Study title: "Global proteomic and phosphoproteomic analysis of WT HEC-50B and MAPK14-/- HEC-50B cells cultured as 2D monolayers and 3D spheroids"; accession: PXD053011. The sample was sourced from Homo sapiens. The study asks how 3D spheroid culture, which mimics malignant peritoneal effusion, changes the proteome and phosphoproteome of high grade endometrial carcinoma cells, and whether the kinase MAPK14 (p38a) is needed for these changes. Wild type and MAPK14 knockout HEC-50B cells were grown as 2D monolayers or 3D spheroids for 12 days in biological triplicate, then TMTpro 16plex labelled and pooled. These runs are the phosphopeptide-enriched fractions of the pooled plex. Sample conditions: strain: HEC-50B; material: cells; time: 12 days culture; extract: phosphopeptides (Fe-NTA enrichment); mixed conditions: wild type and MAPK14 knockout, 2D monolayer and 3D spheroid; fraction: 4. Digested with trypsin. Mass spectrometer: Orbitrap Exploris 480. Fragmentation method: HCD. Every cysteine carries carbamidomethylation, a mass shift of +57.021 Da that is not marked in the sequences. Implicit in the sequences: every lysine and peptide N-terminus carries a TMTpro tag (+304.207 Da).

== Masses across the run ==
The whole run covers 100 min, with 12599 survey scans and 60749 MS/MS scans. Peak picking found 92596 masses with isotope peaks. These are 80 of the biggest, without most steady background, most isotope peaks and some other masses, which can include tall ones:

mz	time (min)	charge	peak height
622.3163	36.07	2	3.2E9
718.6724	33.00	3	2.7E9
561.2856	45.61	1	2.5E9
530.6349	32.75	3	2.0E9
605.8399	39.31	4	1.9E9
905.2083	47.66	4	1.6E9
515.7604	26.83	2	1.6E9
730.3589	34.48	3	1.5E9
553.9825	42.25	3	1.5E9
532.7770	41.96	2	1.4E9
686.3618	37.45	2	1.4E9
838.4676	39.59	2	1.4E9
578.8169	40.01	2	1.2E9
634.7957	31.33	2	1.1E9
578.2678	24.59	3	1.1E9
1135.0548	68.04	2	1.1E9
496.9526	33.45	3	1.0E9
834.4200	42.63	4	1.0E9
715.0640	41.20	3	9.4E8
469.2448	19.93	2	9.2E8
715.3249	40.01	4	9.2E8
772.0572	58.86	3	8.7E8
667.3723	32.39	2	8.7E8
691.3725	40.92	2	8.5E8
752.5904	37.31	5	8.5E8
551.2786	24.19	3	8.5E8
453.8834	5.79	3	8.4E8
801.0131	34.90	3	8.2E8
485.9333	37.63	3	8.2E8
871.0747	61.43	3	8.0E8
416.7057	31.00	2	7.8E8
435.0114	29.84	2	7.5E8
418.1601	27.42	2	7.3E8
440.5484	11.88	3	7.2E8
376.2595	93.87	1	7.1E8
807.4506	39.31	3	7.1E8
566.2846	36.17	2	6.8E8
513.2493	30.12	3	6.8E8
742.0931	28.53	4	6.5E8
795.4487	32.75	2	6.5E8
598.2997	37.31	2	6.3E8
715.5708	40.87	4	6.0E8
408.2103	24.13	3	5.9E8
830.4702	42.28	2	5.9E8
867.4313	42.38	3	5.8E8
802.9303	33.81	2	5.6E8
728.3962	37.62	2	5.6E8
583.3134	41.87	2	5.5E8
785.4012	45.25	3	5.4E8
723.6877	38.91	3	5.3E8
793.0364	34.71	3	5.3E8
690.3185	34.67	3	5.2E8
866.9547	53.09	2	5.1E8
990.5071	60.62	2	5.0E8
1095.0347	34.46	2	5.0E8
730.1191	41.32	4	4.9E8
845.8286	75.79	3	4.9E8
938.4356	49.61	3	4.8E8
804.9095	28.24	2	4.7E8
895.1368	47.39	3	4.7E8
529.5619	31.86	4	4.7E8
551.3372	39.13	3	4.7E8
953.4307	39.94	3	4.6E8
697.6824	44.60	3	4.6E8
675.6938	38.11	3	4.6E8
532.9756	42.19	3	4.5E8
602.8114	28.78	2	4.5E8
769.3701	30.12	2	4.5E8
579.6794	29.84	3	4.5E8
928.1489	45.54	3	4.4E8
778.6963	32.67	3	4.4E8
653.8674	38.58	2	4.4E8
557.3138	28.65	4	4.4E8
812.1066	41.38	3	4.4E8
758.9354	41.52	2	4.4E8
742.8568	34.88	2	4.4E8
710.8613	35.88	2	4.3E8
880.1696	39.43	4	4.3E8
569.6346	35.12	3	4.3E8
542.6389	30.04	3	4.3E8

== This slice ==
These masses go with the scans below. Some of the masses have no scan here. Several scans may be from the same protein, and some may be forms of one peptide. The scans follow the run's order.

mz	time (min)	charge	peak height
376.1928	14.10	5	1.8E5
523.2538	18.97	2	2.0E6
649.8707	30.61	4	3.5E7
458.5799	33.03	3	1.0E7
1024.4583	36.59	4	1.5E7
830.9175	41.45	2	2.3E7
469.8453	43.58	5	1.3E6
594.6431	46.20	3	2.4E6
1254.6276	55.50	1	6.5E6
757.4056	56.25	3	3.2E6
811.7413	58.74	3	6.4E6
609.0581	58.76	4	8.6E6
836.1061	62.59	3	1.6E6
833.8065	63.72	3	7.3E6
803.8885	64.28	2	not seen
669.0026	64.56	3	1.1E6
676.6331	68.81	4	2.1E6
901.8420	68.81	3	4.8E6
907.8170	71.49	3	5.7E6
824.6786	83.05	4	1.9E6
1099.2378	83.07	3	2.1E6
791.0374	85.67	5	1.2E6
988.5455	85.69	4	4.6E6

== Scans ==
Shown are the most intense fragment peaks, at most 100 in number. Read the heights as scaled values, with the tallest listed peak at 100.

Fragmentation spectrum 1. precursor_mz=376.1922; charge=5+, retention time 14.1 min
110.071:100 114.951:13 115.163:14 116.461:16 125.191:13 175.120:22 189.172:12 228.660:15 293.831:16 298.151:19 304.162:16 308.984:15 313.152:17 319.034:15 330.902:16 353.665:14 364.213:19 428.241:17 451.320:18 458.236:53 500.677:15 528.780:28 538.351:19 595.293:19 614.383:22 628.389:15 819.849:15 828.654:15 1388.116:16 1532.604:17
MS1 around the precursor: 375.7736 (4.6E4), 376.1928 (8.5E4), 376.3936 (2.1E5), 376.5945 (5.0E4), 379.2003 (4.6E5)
Match: RHEQSGGPEHGPER [very high]
From: pre-mRNA 3' end processing protein WDR33 (WDR33, Q9C0J8)
Marked peaks: 110.071 [imm. H], 175.120 [y1], 298.151 [y5²⁺], 304.162 [y2], 353.665 [y6-H2O²⁺], 364.213 [b3²⁺], 428.241 [b4²⁺], 458.236 [y4], 528.780 [b7²⁺], 595.293 [y5]

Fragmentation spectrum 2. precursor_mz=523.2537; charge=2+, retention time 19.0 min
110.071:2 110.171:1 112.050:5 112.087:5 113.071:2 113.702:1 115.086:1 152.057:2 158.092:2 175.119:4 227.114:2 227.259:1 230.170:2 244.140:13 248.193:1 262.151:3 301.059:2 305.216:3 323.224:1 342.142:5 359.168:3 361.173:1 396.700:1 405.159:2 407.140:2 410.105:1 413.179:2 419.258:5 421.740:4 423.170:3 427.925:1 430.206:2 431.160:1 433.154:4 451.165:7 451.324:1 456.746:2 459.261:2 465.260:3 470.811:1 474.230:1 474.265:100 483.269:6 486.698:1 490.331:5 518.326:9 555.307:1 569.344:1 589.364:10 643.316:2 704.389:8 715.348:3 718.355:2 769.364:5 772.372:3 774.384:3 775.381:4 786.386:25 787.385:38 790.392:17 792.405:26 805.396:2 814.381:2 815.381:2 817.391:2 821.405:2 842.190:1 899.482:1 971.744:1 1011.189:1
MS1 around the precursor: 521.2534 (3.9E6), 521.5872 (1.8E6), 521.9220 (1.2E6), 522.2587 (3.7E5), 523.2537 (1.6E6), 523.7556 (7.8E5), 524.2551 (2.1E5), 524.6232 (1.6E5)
Match: GGVADS(+79.97)R [high]
From: Choline transporter-like protein 1 (SLC44A1, Q8WWI5)
Marked peaks: 112.087 [imm. R-NH3], 158.092 [y1-NH3], 175.119 [y1], 244.140 [y2-H3PO4], 305.216 [cleaved tag], 359.168 [y3-H3PO4], 419.258 [b2], 430.206 [y4-H3PO4], 474.265 [parent-H3PO4²⁺], 490.331 [a3], 518.326 [b3], 589.364 [b4], 704.389 [b5]

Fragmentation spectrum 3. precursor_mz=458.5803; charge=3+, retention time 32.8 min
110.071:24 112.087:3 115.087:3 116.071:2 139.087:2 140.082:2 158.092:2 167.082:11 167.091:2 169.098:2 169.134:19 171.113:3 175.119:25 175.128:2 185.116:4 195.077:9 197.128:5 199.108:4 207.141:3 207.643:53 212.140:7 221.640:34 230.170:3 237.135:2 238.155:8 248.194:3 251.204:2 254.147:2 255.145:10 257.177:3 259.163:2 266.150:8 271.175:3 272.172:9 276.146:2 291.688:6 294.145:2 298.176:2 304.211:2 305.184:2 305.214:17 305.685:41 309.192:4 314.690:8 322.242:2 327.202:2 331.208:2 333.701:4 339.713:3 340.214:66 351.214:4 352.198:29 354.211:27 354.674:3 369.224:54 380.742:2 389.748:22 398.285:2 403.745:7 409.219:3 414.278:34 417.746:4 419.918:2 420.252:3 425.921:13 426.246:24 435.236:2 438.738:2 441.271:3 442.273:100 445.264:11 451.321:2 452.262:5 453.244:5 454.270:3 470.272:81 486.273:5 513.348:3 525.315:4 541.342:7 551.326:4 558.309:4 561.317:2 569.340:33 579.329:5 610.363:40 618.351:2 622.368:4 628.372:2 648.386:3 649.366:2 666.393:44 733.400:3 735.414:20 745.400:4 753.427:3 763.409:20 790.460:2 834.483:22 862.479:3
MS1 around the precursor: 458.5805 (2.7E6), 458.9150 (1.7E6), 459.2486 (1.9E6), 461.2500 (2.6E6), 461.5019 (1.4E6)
Match: HVS(+79.97)PVTPPR [very high]
From: Disintegrin and metalloproteinase domain-containing protein 9 (ADAM9, Q13443)
Marked peaks: 110.071 [imm. H], 112.087 [imm. R-NH3], 158.092 [y1-NH3], 169.134 [PV-CO internal], 171.113 [TP-CO internal], 175.119 [y1], 185.116 [y3²⁺], 197.128 [PV internal], 199.108 [TP internal], 221.640 [b1²⁺], 255.145 [y2-NH3], 271.175 [b2²⁺], 272.172 [y2], 298.176 [PVT internal], 305.214 [cleaved tag], 305.685 [b3-H3PO4²⁺], 333.701 [y6²⁺], 351.214 [y3-H2O], 352.198 [y3-NH3], 354.211 [b4-H3PO4²⁺], 354.674 [b3²⁺], 369.224 [y3], 403.745 [b5-H3PO4²⁺], 414.278 [a1], 417.746 [y8-H3PO4²⁺], 425.921 [parent-H3PO4³⁺], 442.273 [b1], 452.262 [y4-H2O], 453.244 [y4-NH3], 454.270 [b6-H3PO4²⁺], 470.272 [y4], 513.348 [a2], 541.342 [b2], 551.326 [y5-H2O], 569.340 [y5], 610.363 [b3-H3PO4], 648.386 [y6-H2O], 649.366 [y6-NH3], 666.393 [y6], 735.414 [y7-H3PO4], 834.483 [y8-H3PO4]

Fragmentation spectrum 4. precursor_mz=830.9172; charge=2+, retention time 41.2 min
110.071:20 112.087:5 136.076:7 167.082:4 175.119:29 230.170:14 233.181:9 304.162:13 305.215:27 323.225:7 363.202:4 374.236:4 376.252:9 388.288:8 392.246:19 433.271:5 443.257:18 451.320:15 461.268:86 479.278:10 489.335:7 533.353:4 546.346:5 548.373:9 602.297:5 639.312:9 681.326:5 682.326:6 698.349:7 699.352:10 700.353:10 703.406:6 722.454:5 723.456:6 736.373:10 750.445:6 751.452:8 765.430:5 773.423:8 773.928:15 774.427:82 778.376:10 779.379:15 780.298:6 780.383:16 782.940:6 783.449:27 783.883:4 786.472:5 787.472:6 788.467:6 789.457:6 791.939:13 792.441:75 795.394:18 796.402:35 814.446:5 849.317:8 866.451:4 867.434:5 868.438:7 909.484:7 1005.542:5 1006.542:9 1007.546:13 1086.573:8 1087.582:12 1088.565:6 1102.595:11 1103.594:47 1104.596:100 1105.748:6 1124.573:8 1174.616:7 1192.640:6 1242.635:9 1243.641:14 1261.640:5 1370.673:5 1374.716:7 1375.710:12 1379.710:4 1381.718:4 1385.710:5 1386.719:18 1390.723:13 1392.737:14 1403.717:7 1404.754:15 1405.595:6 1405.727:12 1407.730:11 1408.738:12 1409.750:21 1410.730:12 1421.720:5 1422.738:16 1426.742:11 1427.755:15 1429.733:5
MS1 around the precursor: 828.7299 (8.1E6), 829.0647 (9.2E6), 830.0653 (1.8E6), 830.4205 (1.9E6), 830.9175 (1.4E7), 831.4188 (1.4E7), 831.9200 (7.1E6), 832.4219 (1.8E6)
Match: SS(+79.97)PPLPPPAEER [very high]
From: Protein capicua homolog (CIC, Q96RK0)
Marked peaks: 112.087 [imm. R-NH3], 175.119 [y1], 304.162 [y2], 305.215 [cleaved tag], 392.246 [b1], 461.268 [b2-H3PO4], 681.326 [y6-NH3], 698.349 [y6], 778.376 [y7-NH3], 795.394 [y7], 866.451 [b5], 1005.542 [y9], 1102.595 [y10]

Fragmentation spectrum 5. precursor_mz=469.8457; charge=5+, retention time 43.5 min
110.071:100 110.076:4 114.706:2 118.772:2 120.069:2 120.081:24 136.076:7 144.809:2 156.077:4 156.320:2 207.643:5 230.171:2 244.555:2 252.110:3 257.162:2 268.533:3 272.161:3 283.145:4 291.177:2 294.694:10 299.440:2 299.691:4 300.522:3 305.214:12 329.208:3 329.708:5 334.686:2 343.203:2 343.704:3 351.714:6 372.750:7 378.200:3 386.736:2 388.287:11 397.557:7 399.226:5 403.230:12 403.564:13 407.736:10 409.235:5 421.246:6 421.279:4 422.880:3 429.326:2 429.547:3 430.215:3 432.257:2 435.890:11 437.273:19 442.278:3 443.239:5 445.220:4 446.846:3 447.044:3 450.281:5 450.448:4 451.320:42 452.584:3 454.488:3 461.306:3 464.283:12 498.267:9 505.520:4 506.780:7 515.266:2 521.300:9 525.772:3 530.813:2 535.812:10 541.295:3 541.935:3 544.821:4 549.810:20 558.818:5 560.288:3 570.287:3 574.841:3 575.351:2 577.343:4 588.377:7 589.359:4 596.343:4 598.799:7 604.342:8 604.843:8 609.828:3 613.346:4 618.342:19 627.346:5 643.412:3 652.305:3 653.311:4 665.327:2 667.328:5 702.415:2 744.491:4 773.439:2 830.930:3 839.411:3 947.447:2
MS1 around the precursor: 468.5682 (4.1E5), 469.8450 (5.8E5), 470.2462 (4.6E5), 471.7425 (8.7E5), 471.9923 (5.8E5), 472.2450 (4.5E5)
Match: HRFS(+79.97)INGHFYNHK [very high]
From: Ras association domain-containing protein 2 (RASSF2, P50749) (or a close relative)
Marked peaks: 110.071 [imm. H], 120.081 [imm. F], 136.076 [imm. Y], 252.110 [NH internal], 291.177 [b2-NH3²⁺], 294.694 [y2²⁺], 299.691 [b2²⁺], 305.214 [cleaved tag], 343.203 [y3-NH3²⁺], 351.714 [y3²⁺], 407.736 [b4-H3PO4²⁺], 442.278 [b1], 445.220 [b8³⁺], 451.320 [y1], 464.283 [b5-H3PO4²⁺], 498.267 [y5-NH3²⁺], 506.780 [y5²⁺], 521.300 [b6-H3PO4²⁺], 549.810 [b7-H3PO4²⁺], 570.287 [b6²⁺], 588.377 [y2], 598.799 [b7²⁺], 618.342 [b8-H3PO4²⁺], 667.328 [b8²⁺], 702.415 [y3]

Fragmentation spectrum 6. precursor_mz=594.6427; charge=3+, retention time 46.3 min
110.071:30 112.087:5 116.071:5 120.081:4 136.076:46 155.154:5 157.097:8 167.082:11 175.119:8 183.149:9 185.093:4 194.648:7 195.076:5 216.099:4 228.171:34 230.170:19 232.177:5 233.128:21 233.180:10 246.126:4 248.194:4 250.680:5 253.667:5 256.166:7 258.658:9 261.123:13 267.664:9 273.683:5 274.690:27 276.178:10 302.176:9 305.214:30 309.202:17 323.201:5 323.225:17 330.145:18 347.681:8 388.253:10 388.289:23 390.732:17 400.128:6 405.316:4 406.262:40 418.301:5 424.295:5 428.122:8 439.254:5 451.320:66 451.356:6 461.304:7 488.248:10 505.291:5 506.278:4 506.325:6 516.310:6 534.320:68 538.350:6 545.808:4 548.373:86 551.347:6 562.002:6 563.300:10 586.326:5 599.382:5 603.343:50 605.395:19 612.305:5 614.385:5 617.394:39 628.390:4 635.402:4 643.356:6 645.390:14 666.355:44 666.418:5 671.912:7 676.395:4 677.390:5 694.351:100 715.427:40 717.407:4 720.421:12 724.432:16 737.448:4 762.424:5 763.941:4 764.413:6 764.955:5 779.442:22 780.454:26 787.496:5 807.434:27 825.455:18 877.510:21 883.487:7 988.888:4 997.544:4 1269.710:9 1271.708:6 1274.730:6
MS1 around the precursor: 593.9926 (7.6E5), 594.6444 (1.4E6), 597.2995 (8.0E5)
Match: TQCIPYS(+79.97)PK [very high]
From: TATA box-binding protein-associated factor RNA polymerase I subunit D (TAF1D, Q9H5J8)
Marked peaks: 136.076 [imm. Y], 233.128 [PY-CO internal], 261.123 [PY internal], 274.690 [y2²⁺], 305.214 [cleaved tag], 309.202 [y3-H3PO4²⁺], 390.732 [y4-H3PO4²⁺], 406.262 [b1], 428.122 [PYS(+79.97) internal], 439.254 [y5-H3PO4²⁺], 451.320 [y1], 488.248 [y5²⁺], 506.325 [a2], 516.310 [b2-H2O], 534.320 [b2], 548.373 [y2], 617.394 [y3-H3PO4], 666.355 [a3], 694.351 [b3], 779.442 [a4], 780.454 [y4-H3PO4], 807.434 [b4], 877.510 [y5-H3PO4]

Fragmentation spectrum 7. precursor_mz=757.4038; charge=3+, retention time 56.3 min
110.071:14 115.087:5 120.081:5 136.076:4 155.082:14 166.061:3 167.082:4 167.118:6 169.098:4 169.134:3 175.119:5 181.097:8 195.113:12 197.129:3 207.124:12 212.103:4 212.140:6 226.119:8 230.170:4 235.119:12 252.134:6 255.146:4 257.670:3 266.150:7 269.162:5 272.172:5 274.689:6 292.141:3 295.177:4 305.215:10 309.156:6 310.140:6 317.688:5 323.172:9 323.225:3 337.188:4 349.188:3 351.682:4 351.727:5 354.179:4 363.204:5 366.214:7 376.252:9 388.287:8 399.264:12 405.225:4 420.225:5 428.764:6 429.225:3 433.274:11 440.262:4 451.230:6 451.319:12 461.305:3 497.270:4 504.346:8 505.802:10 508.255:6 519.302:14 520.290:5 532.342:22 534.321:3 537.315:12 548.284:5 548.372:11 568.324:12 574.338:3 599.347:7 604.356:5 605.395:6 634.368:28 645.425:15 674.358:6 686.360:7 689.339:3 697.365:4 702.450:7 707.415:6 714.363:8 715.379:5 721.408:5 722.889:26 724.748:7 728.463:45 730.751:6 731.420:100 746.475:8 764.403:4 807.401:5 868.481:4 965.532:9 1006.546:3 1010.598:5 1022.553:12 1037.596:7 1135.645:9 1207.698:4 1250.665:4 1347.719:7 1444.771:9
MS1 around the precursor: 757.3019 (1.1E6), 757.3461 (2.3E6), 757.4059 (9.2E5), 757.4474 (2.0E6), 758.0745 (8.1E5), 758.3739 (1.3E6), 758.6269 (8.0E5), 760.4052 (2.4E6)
Match: AGVLT(+79.97)PPDLGPHPPPPAPR [very high]
From: Protein capicua homolog (CIC, Q96RK0)
Marked peaks: 110.071 [imm. H], 155.082 [GP internal], 167.118 [PP-CO internal], 169.098 [PA internal], 175.119 [y1], 195.113 [PP internal], 207.124 [PH-CO internal], 235.119 [PH internal], 255.146 [y2-NH3], 266.150 [PPA internal], 269.162 [y5²⁺], 272.172 [y2], 292.141 [GPH internal], 305.215 [cleaved tag], 310.140 [PPD internal], 317.688 [y6²⁺], 363.204 [PPPA internal], 366.214 [y7²⁺], 376.252 [b1], 405.225 [LGPH internal], 429.225 [PHPP internal], 433.274 [b2], 440.262 [y4], 504.346 [a3], 520.290 [y5-NH3], 532.342 [b3], 537.315 [y5], 568.324 [y11²⁺], 634.368 [y6], 645.425 [b4], 674.358 [y13²⁺], 721.408 [b12-H3PO4²⁺], 722.889 [y14²⁺], 724.748 [parent-H3PO4³⁺], 728.463 [b5-H3PO4], 731.420 [y7], 764.403 [y15-H3PO4²⁺], 868.481 [y8], 965.532 [y9], 1022.553 [y10], 1037.596 [b8-H3PO4], 1135.645 [y11], 1207.698 [b10-H3PO4], 1250.665 [y12], 1347.719 [y13], 1444.771 [y14]

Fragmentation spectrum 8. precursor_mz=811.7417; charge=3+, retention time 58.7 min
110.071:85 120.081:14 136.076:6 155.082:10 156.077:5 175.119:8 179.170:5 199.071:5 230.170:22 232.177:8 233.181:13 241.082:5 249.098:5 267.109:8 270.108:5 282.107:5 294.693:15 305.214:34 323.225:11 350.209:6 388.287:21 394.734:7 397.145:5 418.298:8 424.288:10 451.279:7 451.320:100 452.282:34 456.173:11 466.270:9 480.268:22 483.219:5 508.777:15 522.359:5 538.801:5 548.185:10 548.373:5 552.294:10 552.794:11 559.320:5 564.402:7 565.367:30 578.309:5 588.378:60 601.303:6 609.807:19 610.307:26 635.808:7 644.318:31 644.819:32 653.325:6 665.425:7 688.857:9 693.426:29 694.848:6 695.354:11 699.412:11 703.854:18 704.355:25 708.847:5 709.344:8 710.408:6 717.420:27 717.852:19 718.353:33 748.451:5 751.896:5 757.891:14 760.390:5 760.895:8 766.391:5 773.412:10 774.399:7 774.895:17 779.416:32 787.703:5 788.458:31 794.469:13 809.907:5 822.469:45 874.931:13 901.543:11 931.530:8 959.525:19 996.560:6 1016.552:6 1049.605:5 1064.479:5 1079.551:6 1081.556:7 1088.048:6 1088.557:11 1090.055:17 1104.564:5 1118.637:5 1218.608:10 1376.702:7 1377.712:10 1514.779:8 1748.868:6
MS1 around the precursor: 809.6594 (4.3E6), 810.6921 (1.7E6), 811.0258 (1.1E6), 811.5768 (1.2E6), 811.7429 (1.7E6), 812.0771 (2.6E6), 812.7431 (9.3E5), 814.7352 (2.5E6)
Match: FLQEHGSDS(+79.97)FLAEHK [very high]
From: Peptidyl-prolyl cis-trans isomerase FKBP3 (FKBP3, Q00688)
Marked peaks: 110.071 [imm. H], 120.081 [imm. F], 249.098 [EH-H2O internal], 267.109 [EH internal], 294.693 [y2²⁺], 305.214 [cleaved tag], 350.209 [y3-H2O²⁺], 394.734 [y4²⁺], 397.145 [HGSD internal], 424.288 [a1], 451.279 [y5²⁺], 451.320 [y1], 452.282 [b1], 480.268 [b5²⁺], 508.777 [b6²⁺], 552.294 [b7²⁺], 552.794 [b7²⁺ M+1], 559.320 [y7-H3PO4²⁺], 565.367 [b2], 588.378 [y2], 609.807 [b8²⁺], 610.307 [b8²⁺ M+1], 644.318 [b9-H3PO4²⁺], 644.819 [b9-H3PO4²⁺ M+1], 665.425 [a3], 688.857 [y10-H3PO4²⁺], 693.426 [b3], 699.412 [y3-H2O], 709.344 [y9²⁺], 717.420 [y3], 717.852 [b10-H3PO4²⁺], 774.399 [b11-H3PO4²⁺], 788.458 [y4], 794.469 [a4], 809.907 [b12-H3PO4²⁺], 822.469 [b4], 901.543 [y5], 931.530 [a5], 959.525 [b5], 1016.552 [b6], 1218.608 [b8], 1376.702 [y10-H3PO4], 1377.712 [y10-H3PO4 M+1]

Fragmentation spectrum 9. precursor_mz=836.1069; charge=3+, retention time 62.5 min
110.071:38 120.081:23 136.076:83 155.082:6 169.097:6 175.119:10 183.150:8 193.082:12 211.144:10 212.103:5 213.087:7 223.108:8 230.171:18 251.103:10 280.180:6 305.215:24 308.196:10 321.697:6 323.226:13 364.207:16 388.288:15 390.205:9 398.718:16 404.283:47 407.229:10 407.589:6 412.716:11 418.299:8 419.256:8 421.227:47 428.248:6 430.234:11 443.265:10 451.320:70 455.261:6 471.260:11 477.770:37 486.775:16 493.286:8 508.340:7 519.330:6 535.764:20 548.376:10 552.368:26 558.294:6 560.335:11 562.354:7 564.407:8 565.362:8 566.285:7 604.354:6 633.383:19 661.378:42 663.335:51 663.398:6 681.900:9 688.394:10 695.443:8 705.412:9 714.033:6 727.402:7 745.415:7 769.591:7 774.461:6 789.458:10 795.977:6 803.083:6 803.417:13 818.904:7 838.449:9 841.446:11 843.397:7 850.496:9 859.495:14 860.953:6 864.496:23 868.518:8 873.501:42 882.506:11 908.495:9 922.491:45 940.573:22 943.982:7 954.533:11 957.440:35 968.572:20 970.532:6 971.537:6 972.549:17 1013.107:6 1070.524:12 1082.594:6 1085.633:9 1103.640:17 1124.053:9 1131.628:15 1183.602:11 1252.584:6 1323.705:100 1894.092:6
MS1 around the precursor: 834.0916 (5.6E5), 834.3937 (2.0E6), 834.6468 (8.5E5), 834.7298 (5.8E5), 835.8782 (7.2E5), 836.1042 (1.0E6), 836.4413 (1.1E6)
Match: VSS(+79.97)QGNLIPARPAPAPPLYSS [moderate]; else VS(+79.97)SQGNLIPARPAPAPPLYSS [very low]
The fragments leave the site open.
From: Disintegrin and metalloproteinase domain-containing protein 9 (ADAM9, Q13443)
Marked peaks for the first candidate: 136.076 [imm. Y], 193.082 [y2], 305.215 [cleaved tag], 308.196 [PPL internal], 404.283 [b1], 471.260 [PPLY internal], 493.286 [PARPA internal], 558.294 [PPLYS internal], 560.335 [b3-H3PO4], 566.285 [y5], 663.335 [y6], 688.394 [b4-H3PO4], 705.412 [b11-H3PO4²⁺], 745.415 [b5-H3PO4], 789.458 [b13-H3PO4²⁺], 838.449 [b13²⁺], 843.397 [b5], 873.501 [b15-H3PO4²⁺], 922.491 [b15²⁺], 957.440 [b6], 972.549 [b7-H3PO4], 1070.524 [b7], 1085.633 [b8-H3PO4], 1183.602 [b8], 1323.705 [y13]

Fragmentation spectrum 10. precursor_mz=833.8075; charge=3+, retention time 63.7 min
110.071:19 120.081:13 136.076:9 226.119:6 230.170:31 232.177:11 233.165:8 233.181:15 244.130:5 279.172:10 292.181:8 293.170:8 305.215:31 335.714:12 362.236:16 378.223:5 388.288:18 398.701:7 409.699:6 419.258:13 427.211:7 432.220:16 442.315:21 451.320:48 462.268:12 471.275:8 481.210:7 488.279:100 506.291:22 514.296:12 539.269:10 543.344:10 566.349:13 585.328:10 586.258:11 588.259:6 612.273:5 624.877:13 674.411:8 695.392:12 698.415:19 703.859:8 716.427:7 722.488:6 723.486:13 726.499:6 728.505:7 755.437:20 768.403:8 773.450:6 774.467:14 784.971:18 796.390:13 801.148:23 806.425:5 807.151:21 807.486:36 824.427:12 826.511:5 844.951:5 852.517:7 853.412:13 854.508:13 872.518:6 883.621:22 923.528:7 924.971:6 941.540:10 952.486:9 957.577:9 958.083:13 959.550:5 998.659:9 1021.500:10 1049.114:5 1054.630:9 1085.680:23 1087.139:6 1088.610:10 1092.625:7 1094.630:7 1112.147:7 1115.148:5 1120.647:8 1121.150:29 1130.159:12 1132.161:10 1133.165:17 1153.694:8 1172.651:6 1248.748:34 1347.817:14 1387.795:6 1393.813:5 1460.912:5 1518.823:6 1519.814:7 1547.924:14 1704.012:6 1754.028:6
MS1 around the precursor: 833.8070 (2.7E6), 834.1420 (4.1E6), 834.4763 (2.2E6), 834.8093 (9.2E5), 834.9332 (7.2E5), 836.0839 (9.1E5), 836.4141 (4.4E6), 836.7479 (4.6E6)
Match: GGS(+79.97)PLGVSLVYSDKK [very high]
From: Protein capicua homolog (CIC, Q96RK0)
Marked peaks: 136.076 [imm. Y], 226.119 [GVS-H2O internal], 244.130 [GVS internal], 305.215 [cleaved tag], 362.236 [b1], 419.258 [b2], 442.315 [y2²⁺], 451.320 [y1], 488.279 [b3-H3PO4], 543.344 [y4²⁺], 585.328 [b4-H3PO4], 586.258 [b3], 624.877 [y5²⁺], 674.411 [y6²⁺], 698.415 [b5-H3PO4], 755.437 [b6-H3PO4], 768.403 [a5], 774.467 [y8²⁺], 796.390 [b5], 801.148 [parent-H3PO4³⁺], 852.517 [y10²⁺], 853.412 [b6], 854.508 [b7-H3PO4], 883.621 [y2], 941.540 [b8-H3PO4], 952.486 [b7], 957.577 [y12²⁺], 958.083 [y12²⁺ M+1], 998.659 [y3], 1021.500 [b8-H2O], 1054.630 [b9-H3PO4], 1085.680 [y4], 1153.694 [b10-H3PO4], 1248.748 [y5], 1347.817 [y6], 1460.912 [y7], 1518.823 [b13-H3PO4], 1519.814 [b13-H3PO4 M+1], 1547.924 [y8], 1704.012 [y10]

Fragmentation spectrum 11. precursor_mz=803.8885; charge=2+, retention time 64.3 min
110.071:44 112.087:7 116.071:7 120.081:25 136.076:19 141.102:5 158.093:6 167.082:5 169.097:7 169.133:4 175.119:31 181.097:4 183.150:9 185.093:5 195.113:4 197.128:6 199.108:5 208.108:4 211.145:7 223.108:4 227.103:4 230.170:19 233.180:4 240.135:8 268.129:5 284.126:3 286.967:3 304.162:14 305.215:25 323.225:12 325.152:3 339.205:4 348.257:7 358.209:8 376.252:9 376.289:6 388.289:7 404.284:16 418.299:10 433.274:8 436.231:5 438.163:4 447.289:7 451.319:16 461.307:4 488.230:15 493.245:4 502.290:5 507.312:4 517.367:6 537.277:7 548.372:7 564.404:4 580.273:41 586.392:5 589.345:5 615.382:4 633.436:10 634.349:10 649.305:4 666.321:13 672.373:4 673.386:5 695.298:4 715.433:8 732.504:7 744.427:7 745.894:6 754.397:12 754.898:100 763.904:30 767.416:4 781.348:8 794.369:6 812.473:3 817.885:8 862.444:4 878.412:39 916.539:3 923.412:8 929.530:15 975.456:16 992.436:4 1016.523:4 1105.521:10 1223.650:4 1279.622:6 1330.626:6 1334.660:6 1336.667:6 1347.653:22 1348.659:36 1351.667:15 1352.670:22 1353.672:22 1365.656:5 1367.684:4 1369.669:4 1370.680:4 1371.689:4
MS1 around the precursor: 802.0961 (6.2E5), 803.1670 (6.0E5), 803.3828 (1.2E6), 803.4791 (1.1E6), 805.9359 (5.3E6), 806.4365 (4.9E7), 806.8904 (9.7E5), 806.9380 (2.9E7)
Match: VLS(+79.97)EVDFEER [very high]
From: Protein capicua homolog (CIC, Q96RK0)
Marked peaks: 112.087 [imm. R-NH3], 120.081 [imm. F], 158.093 [y1-NH3], 175.119 [y1], 304.162 [y2], 305.215 [cleaved tag], 376.289 [a1], 404.284 [b1], 517.367 [b2], 580.273 [y4], 586.392 [b3-H3PO4], 695.298 [y5], 715.433 [b4-H3PO4], 754.898 [parent-H3PO4²⁺], 794.369 [y6], 923.412 [y7], 929.530 [b6-H3PO4], 992.436 [y8-H3PO4], 1105.521 [y9-H3PO4]

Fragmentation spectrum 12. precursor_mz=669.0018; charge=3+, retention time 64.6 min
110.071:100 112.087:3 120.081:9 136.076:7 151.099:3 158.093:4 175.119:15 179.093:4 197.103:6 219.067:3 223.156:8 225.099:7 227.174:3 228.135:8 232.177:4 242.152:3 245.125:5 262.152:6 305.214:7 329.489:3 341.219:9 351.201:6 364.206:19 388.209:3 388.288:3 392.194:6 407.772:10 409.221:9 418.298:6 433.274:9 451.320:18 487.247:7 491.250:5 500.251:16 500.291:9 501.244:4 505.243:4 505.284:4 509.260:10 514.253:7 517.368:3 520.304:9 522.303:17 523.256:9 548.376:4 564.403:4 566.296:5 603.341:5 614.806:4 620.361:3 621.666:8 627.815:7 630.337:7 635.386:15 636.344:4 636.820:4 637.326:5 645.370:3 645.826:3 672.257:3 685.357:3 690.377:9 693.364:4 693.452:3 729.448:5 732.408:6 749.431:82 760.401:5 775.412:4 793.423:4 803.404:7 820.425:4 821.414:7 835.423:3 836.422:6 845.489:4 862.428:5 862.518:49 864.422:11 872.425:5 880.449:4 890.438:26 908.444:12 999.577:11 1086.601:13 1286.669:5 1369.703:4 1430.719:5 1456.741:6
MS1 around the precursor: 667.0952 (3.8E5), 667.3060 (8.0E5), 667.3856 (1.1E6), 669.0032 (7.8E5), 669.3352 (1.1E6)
Match: QSTS(+79.97)MSHINLLFSR [low]; else QST(+79.97)SMSHINLLFSR [very low]
The fragments leave the site open.
From: Protein FAM171A1 (FAM171A1, Q5VUB5)
Marked peaks for the first candidate: 110.071 [imm. H], 112.087 [imm. R-NH3], 120.081 [imm. F], 158.093 [y1-NH3], 175.119 [y1], 197.103 [SH-CO internal], 225.099 [SH internal], 227.174 [LL internal], 228.135 [IN internal], 245.125 [y2-NH3], 262.152 [y2], 305.214 [cleaved tag], 341.219 [INL internal], 392.194 [y3-NH3], 409.221 [y3], 433.274 [b1], 500.291 [y8²⁺], 505.284 [y4-NH3], 520.304 [b2], 522.303 [y4], 523.256 [b7-H3PO4²⁺], 603.341 [b3-H2O], 635.386 [y5], 636.344 [parent-H3PO4³⁺], 636.820 [b9-H3PO4²⁺], 637.326 [b9-H3PO4²⁺ M+1], 690.377 [b4-H3PO4], 693.364 [b10-H3PO4²⁺], 732.408 [y6-NH3], 749.431 [y6], 821.414 [b5-H3PO4], 845.489 [y7-NH3], 862.518 [y7], 872.425 [b12²⁺], 908.444 [b6-H3PO4], 999.577 [y8], 1086.601 [y9], 1286.669 [y11-H3PO4]

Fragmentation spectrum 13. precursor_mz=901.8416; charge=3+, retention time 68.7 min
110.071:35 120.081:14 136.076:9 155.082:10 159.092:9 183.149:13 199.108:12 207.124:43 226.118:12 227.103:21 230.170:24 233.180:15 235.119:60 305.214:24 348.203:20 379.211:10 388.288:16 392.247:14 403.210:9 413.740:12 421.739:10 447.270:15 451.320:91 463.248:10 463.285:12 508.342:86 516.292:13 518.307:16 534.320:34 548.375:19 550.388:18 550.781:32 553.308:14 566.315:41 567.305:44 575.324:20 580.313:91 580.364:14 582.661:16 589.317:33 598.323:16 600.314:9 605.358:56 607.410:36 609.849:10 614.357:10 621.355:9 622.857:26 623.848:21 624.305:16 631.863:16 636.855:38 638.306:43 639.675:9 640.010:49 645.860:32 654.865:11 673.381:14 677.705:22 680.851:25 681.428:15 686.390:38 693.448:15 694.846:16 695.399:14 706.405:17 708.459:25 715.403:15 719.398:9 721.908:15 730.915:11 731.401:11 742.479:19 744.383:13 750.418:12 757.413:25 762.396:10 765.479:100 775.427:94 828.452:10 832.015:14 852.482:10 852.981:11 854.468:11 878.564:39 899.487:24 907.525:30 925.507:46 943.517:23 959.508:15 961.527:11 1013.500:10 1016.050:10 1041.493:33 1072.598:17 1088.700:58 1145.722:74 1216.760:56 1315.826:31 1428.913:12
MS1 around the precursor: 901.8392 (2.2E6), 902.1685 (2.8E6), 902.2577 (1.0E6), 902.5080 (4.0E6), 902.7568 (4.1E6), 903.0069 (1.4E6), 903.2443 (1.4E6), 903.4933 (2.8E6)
Match: SAAATS(+79.97)PAPHLVAGPLLGTVGK [very high]
From: Protein capicua homolog (CIC, Q96RK0)
Marked peaks: 110.071 [imm. H], 155.082 [GP internal], 207.124 [PH-CO internal], 226.118 [AGP internal], 235.119 [PH internal], 305.214 [cleaved tag], 348.203 [PHL internal], 392.247 [b1], 403.210 [PAPH internal], 447.270 [PHLV internal], 451.320 [y1], 463.285 [b2], 508.342 [y2], 516.292 [PAPHL internal], 518.307 [PHLVA internal], 534.320 [b3], 589.317 [b10-H3PO4²⁺], 605.358 [b4], 607.410 [y3], 638.306 [b10²⁺], 645.860 [b11-H3PO4²⁺], 694.846 [b11²⁺], 695.399 [b12-H3PO4²⁺], 706.405 [b5], 708.459 [y4], 730.915 [b13-H3PO4²⁺], 744.383 [b12²⁺], 765.479 [y5], 775.427 [b6-H3PO4], 832.015 [y14²⁺], 878.564 [y6], 943.517 [b8-H3PO4], 1013.500 [a8], 1041.493 [b8], 1088.700 [y8], 1145.722 [y9], 1216.760 [y10], 1315.826 [y11], 1428.913 [y12]

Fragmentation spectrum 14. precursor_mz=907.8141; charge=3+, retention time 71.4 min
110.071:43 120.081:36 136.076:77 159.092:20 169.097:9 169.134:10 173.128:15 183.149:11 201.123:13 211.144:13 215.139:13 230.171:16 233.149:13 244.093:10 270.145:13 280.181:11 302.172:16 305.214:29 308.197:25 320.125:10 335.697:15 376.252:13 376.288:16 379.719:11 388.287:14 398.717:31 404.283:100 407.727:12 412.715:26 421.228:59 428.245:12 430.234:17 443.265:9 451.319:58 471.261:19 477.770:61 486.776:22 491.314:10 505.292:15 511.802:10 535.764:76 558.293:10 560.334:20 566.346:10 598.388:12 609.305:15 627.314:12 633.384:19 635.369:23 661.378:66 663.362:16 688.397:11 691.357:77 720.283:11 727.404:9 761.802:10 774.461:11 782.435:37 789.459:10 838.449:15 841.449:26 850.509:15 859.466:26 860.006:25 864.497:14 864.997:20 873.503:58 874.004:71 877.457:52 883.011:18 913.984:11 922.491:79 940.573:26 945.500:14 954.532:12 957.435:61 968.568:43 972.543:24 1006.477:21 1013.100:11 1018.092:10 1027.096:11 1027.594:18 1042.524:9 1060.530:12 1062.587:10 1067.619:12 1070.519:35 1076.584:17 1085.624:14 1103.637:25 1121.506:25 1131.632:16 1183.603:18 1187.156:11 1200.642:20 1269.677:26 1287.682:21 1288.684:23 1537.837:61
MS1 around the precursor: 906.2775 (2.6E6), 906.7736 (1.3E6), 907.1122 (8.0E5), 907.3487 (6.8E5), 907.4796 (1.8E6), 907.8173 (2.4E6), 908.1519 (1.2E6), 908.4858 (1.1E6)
Match: VSS(+79.97)QGNLIPARPAPAPPLYSSLT via the M+1 peak [high]
From: Disintegrin and metalloproteinase domain-containing protein 9 (ADAM9, Q13443)
Marked peaks: 136.076 [imm. Y], 215.139 [y2-H2O], 233.149 [y2], 302.172 [y3-H2O], 305.214 [cleaved tag], 308.197 [PPL internal], 376.288 [a1], 404.283 [b1], 471.261 [PPLY internal], 491.314 [b2], 558.293 [PPLYS internal], 560.334 [b3-H3PO4], 688.397 [b4-H3PO4], 789.459 [b13-H3PO4²⁺], 838.449 [b13²⁺], 859.466 [b6-H3PO4], 873.503 [b15-H3PO4²⁺], 874.004 [b15-H3PO4²⁺ M+1], 913.984 [b15-NH3²⁺], 922.491 [b15²⁺], 957.435 [b6], 972.543 [b7-H3PO4], 1027.096 [b18-H3PO4²⁺], 1027.594 [b18-H3PO4²⁺ M+1], 1042.524 [a7], 1070.519 [b7], 1085.624 [b8-H3PO4], 1183.603 [b8], 1537.837 [y15]

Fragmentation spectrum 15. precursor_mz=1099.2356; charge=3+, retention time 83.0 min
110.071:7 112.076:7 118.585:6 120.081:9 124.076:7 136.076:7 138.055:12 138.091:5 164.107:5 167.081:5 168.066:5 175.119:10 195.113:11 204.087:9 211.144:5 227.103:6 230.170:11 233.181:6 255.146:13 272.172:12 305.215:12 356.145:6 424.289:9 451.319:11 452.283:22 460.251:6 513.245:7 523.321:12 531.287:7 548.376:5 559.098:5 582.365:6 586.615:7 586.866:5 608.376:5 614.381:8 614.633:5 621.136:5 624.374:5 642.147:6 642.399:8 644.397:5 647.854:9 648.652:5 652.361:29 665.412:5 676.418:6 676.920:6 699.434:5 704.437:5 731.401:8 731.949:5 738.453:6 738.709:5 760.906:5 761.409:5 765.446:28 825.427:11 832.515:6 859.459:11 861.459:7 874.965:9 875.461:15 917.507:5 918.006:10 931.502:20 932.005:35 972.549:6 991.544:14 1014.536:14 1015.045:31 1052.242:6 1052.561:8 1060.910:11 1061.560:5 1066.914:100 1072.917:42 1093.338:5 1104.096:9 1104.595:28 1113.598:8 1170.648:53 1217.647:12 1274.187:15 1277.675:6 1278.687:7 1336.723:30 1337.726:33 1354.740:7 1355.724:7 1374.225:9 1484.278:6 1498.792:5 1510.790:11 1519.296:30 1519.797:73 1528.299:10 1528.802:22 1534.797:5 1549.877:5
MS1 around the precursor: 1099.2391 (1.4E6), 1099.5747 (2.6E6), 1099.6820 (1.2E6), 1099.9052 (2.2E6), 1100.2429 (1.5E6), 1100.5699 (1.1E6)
Match: FAELPEFRPEEVLPS(+79.97)PTLQSLATSPR [very high]
From: Protein capicua homolog (CIC, Q96RK0)
Marked peaks: 120.081 [imm. F], 175.119 [y1], 255.146 [y2-NH3], 272.172 [y2], 305.215 [cleaved tag], 356.145 [PEE internal], 424.289 [a1], 452.283 [b1], 460.251 [y4], 523.321 [b2], 531.287 [y5], 624.374 [a3], 647.854 [b8²⁺], 652.361 [b3], 731.401 [y7], 760.906 [b10²⁺], 761.409 [b10²⁺ M+1], 765.446 [b4], 825.427 [b11²⁺], 859.459 [y8], 874.965 [b12²⁺], 875.461 [b12²⁺ M+1], 931.502 [b13²⁺], 932.005 [b13²⁺ M+1], 972.549 [y9], 991.544 [b6], 1014.536 [b15-H3PO4²⁺], 1015.045 [b15-H3PO4²⁺ M+1], 1104.096 [y20-H3PO4²⁺], 1113.598 [b17-H3PO4²⁺], 1170.648 [y11], 1277.675 [b8-NH3], 1278.687 [b8-NH3 M+1], 1336.723 [y13-H3PO4], 1337.726 [y13-H3PO4 M+1]

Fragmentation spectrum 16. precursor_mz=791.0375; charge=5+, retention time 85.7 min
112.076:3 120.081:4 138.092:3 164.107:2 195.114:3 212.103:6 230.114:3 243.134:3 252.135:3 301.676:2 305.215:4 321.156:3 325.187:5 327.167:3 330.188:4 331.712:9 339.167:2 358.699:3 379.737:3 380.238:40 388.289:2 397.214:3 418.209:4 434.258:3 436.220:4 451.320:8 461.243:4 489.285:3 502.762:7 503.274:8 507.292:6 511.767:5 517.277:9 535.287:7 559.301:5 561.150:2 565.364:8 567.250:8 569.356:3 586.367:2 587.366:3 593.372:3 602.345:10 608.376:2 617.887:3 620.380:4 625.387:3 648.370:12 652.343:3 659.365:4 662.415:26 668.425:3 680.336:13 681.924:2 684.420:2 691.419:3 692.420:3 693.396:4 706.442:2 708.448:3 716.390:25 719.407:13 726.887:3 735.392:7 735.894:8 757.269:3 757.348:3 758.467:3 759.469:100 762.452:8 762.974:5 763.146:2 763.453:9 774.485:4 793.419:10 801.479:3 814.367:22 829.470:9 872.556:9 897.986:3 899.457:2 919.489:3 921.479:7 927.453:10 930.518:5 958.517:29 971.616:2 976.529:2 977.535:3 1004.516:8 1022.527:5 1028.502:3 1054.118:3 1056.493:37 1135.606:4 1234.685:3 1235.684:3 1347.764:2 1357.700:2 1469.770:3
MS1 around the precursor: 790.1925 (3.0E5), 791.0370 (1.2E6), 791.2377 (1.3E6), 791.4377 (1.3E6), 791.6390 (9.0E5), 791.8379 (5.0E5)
Match: ES(+79.97)VGGLEPPGPSVIAAPPSGGGNILQTLVLPPNK [high]
From: Protein capicua homolog (CIC, Q96RK0)
Marked peaks: 195.114 [PP internal], 212.103 [PN internal], 230.114 [QT internal], 243.134 [LE internal], 252.135 [PPG internal], 305.215 [cleaved tag], 331.712 [y3²⁺], 339.167 [PGPS internal], 380.238 [y4²⁺], 434.258 [b1], 436.220 [PPGPS internal], 451.320 [y1], 503.274 [b2-H3PO4], 535.287 [PPGPSV internal], 565.364 [y2], 602.345 [b3-H3PO4], 659.365 [b4-H3PO4], 662.415 [y3], 716.390 [b5-H3PO4], 757.348 [b4], 759.469 [y4], 814.367 [b5], 829.470 [b6-H3PO4], 872.556 [y5], 899.457 [a6], 927.453 [b6], 958.517 [b7-H3PO4], 971.616 [y6], 1028.502 [a7], 1056.493 [b7]

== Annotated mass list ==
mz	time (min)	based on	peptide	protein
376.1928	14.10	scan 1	RHEQSGGPEHGPER	WDR33
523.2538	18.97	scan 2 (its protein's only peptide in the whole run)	GGVADS(+79.97)R	SLC44A1 (rests on one peptide)
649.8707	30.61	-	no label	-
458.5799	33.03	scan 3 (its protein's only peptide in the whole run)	HVS(+79.97)PVTPPR	ADAM9 (rests on one peptide)
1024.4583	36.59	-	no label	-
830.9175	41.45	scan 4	SS(+79.97)PPLPPPAEER	CIC
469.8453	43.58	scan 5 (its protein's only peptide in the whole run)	HRFS(+79.97)INGHFYNHK	RASSF2 (or a close relative) (rests on one peptide)
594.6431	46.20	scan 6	TQCIPYS(+79.97)PK	TAF1D
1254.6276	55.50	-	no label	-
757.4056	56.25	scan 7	AGVLT(+79.97)PPDLGPHPPPPAPR	CIC
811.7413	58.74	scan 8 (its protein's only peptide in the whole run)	FLQEHGSDS(+79.97)FLAEHK	FKBP3 (rests on one peptide)
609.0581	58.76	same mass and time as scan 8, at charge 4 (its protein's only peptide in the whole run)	FLQEHGSDS(+79.97)FLAEHK	FKBP3 (rests on one peptide)
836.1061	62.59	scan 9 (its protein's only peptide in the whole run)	VSS(+79.97)QGNLIPARPAPAPPLYSS (site uncertain)	ADAM9 (rests on one peptide)
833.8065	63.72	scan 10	GGS(+79.97)PLGVSLVYSDKK	CIC
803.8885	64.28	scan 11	VLS(+79.97)EVDFEER	CIC
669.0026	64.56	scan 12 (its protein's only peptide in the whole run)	QSTS(+79.97)MSHINLLFSR (site uncertain)	FAM171A1 (rests on one peptide)
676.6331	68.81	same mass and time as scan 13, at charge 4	SAAATS(+79.97)PAPHLVAGPLLGTVGK	CIC
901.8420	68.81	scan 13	SAAATS(+79.97)PAPHLVAGPLLGTVGK	CIC
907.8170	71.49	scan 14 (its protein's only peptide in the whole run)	VSS(+79.97)QGNLIPARPAPAPPLYSSLT via the M+1 peak	ADAM9 (rests on one peptide)
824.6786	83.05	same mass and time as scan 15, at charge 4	FAELPEFRPEEVLPS(+79.97)PTLQSLATSPR	CIC
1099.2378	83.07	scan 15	FAELPEFRPEEVLPS(+79.97)PTLQSLATSPR	CIC
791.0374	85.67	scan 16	ES(+79.97)VGGLEPPGPSVIAAPPSGGGNILQTLVLPPNK	CIC
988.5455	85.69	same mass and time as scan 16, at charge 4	ES(+79.97)VGGLEPPGPSVIAAPPSGGGNILQTLVLPPNK	CIC

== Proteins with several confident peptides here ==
- Scans 3, 9 and 14: 3 peptides of Disintegrin and metalloproteinase domain-containing protein 9 (ADAM9, Q13443). These scans cover residues 756-764 and 797-819 of its 819 residues.
- Scans 4, 7, 10, 11, 13, 15 and 16: 7 peptides of Protein capicua homolog (CIC, Q96RK0). These scans cover residues 670-688, 1513-1546, 1628-1664, 2154-2165 and 2258-2293 of its 2517 residues.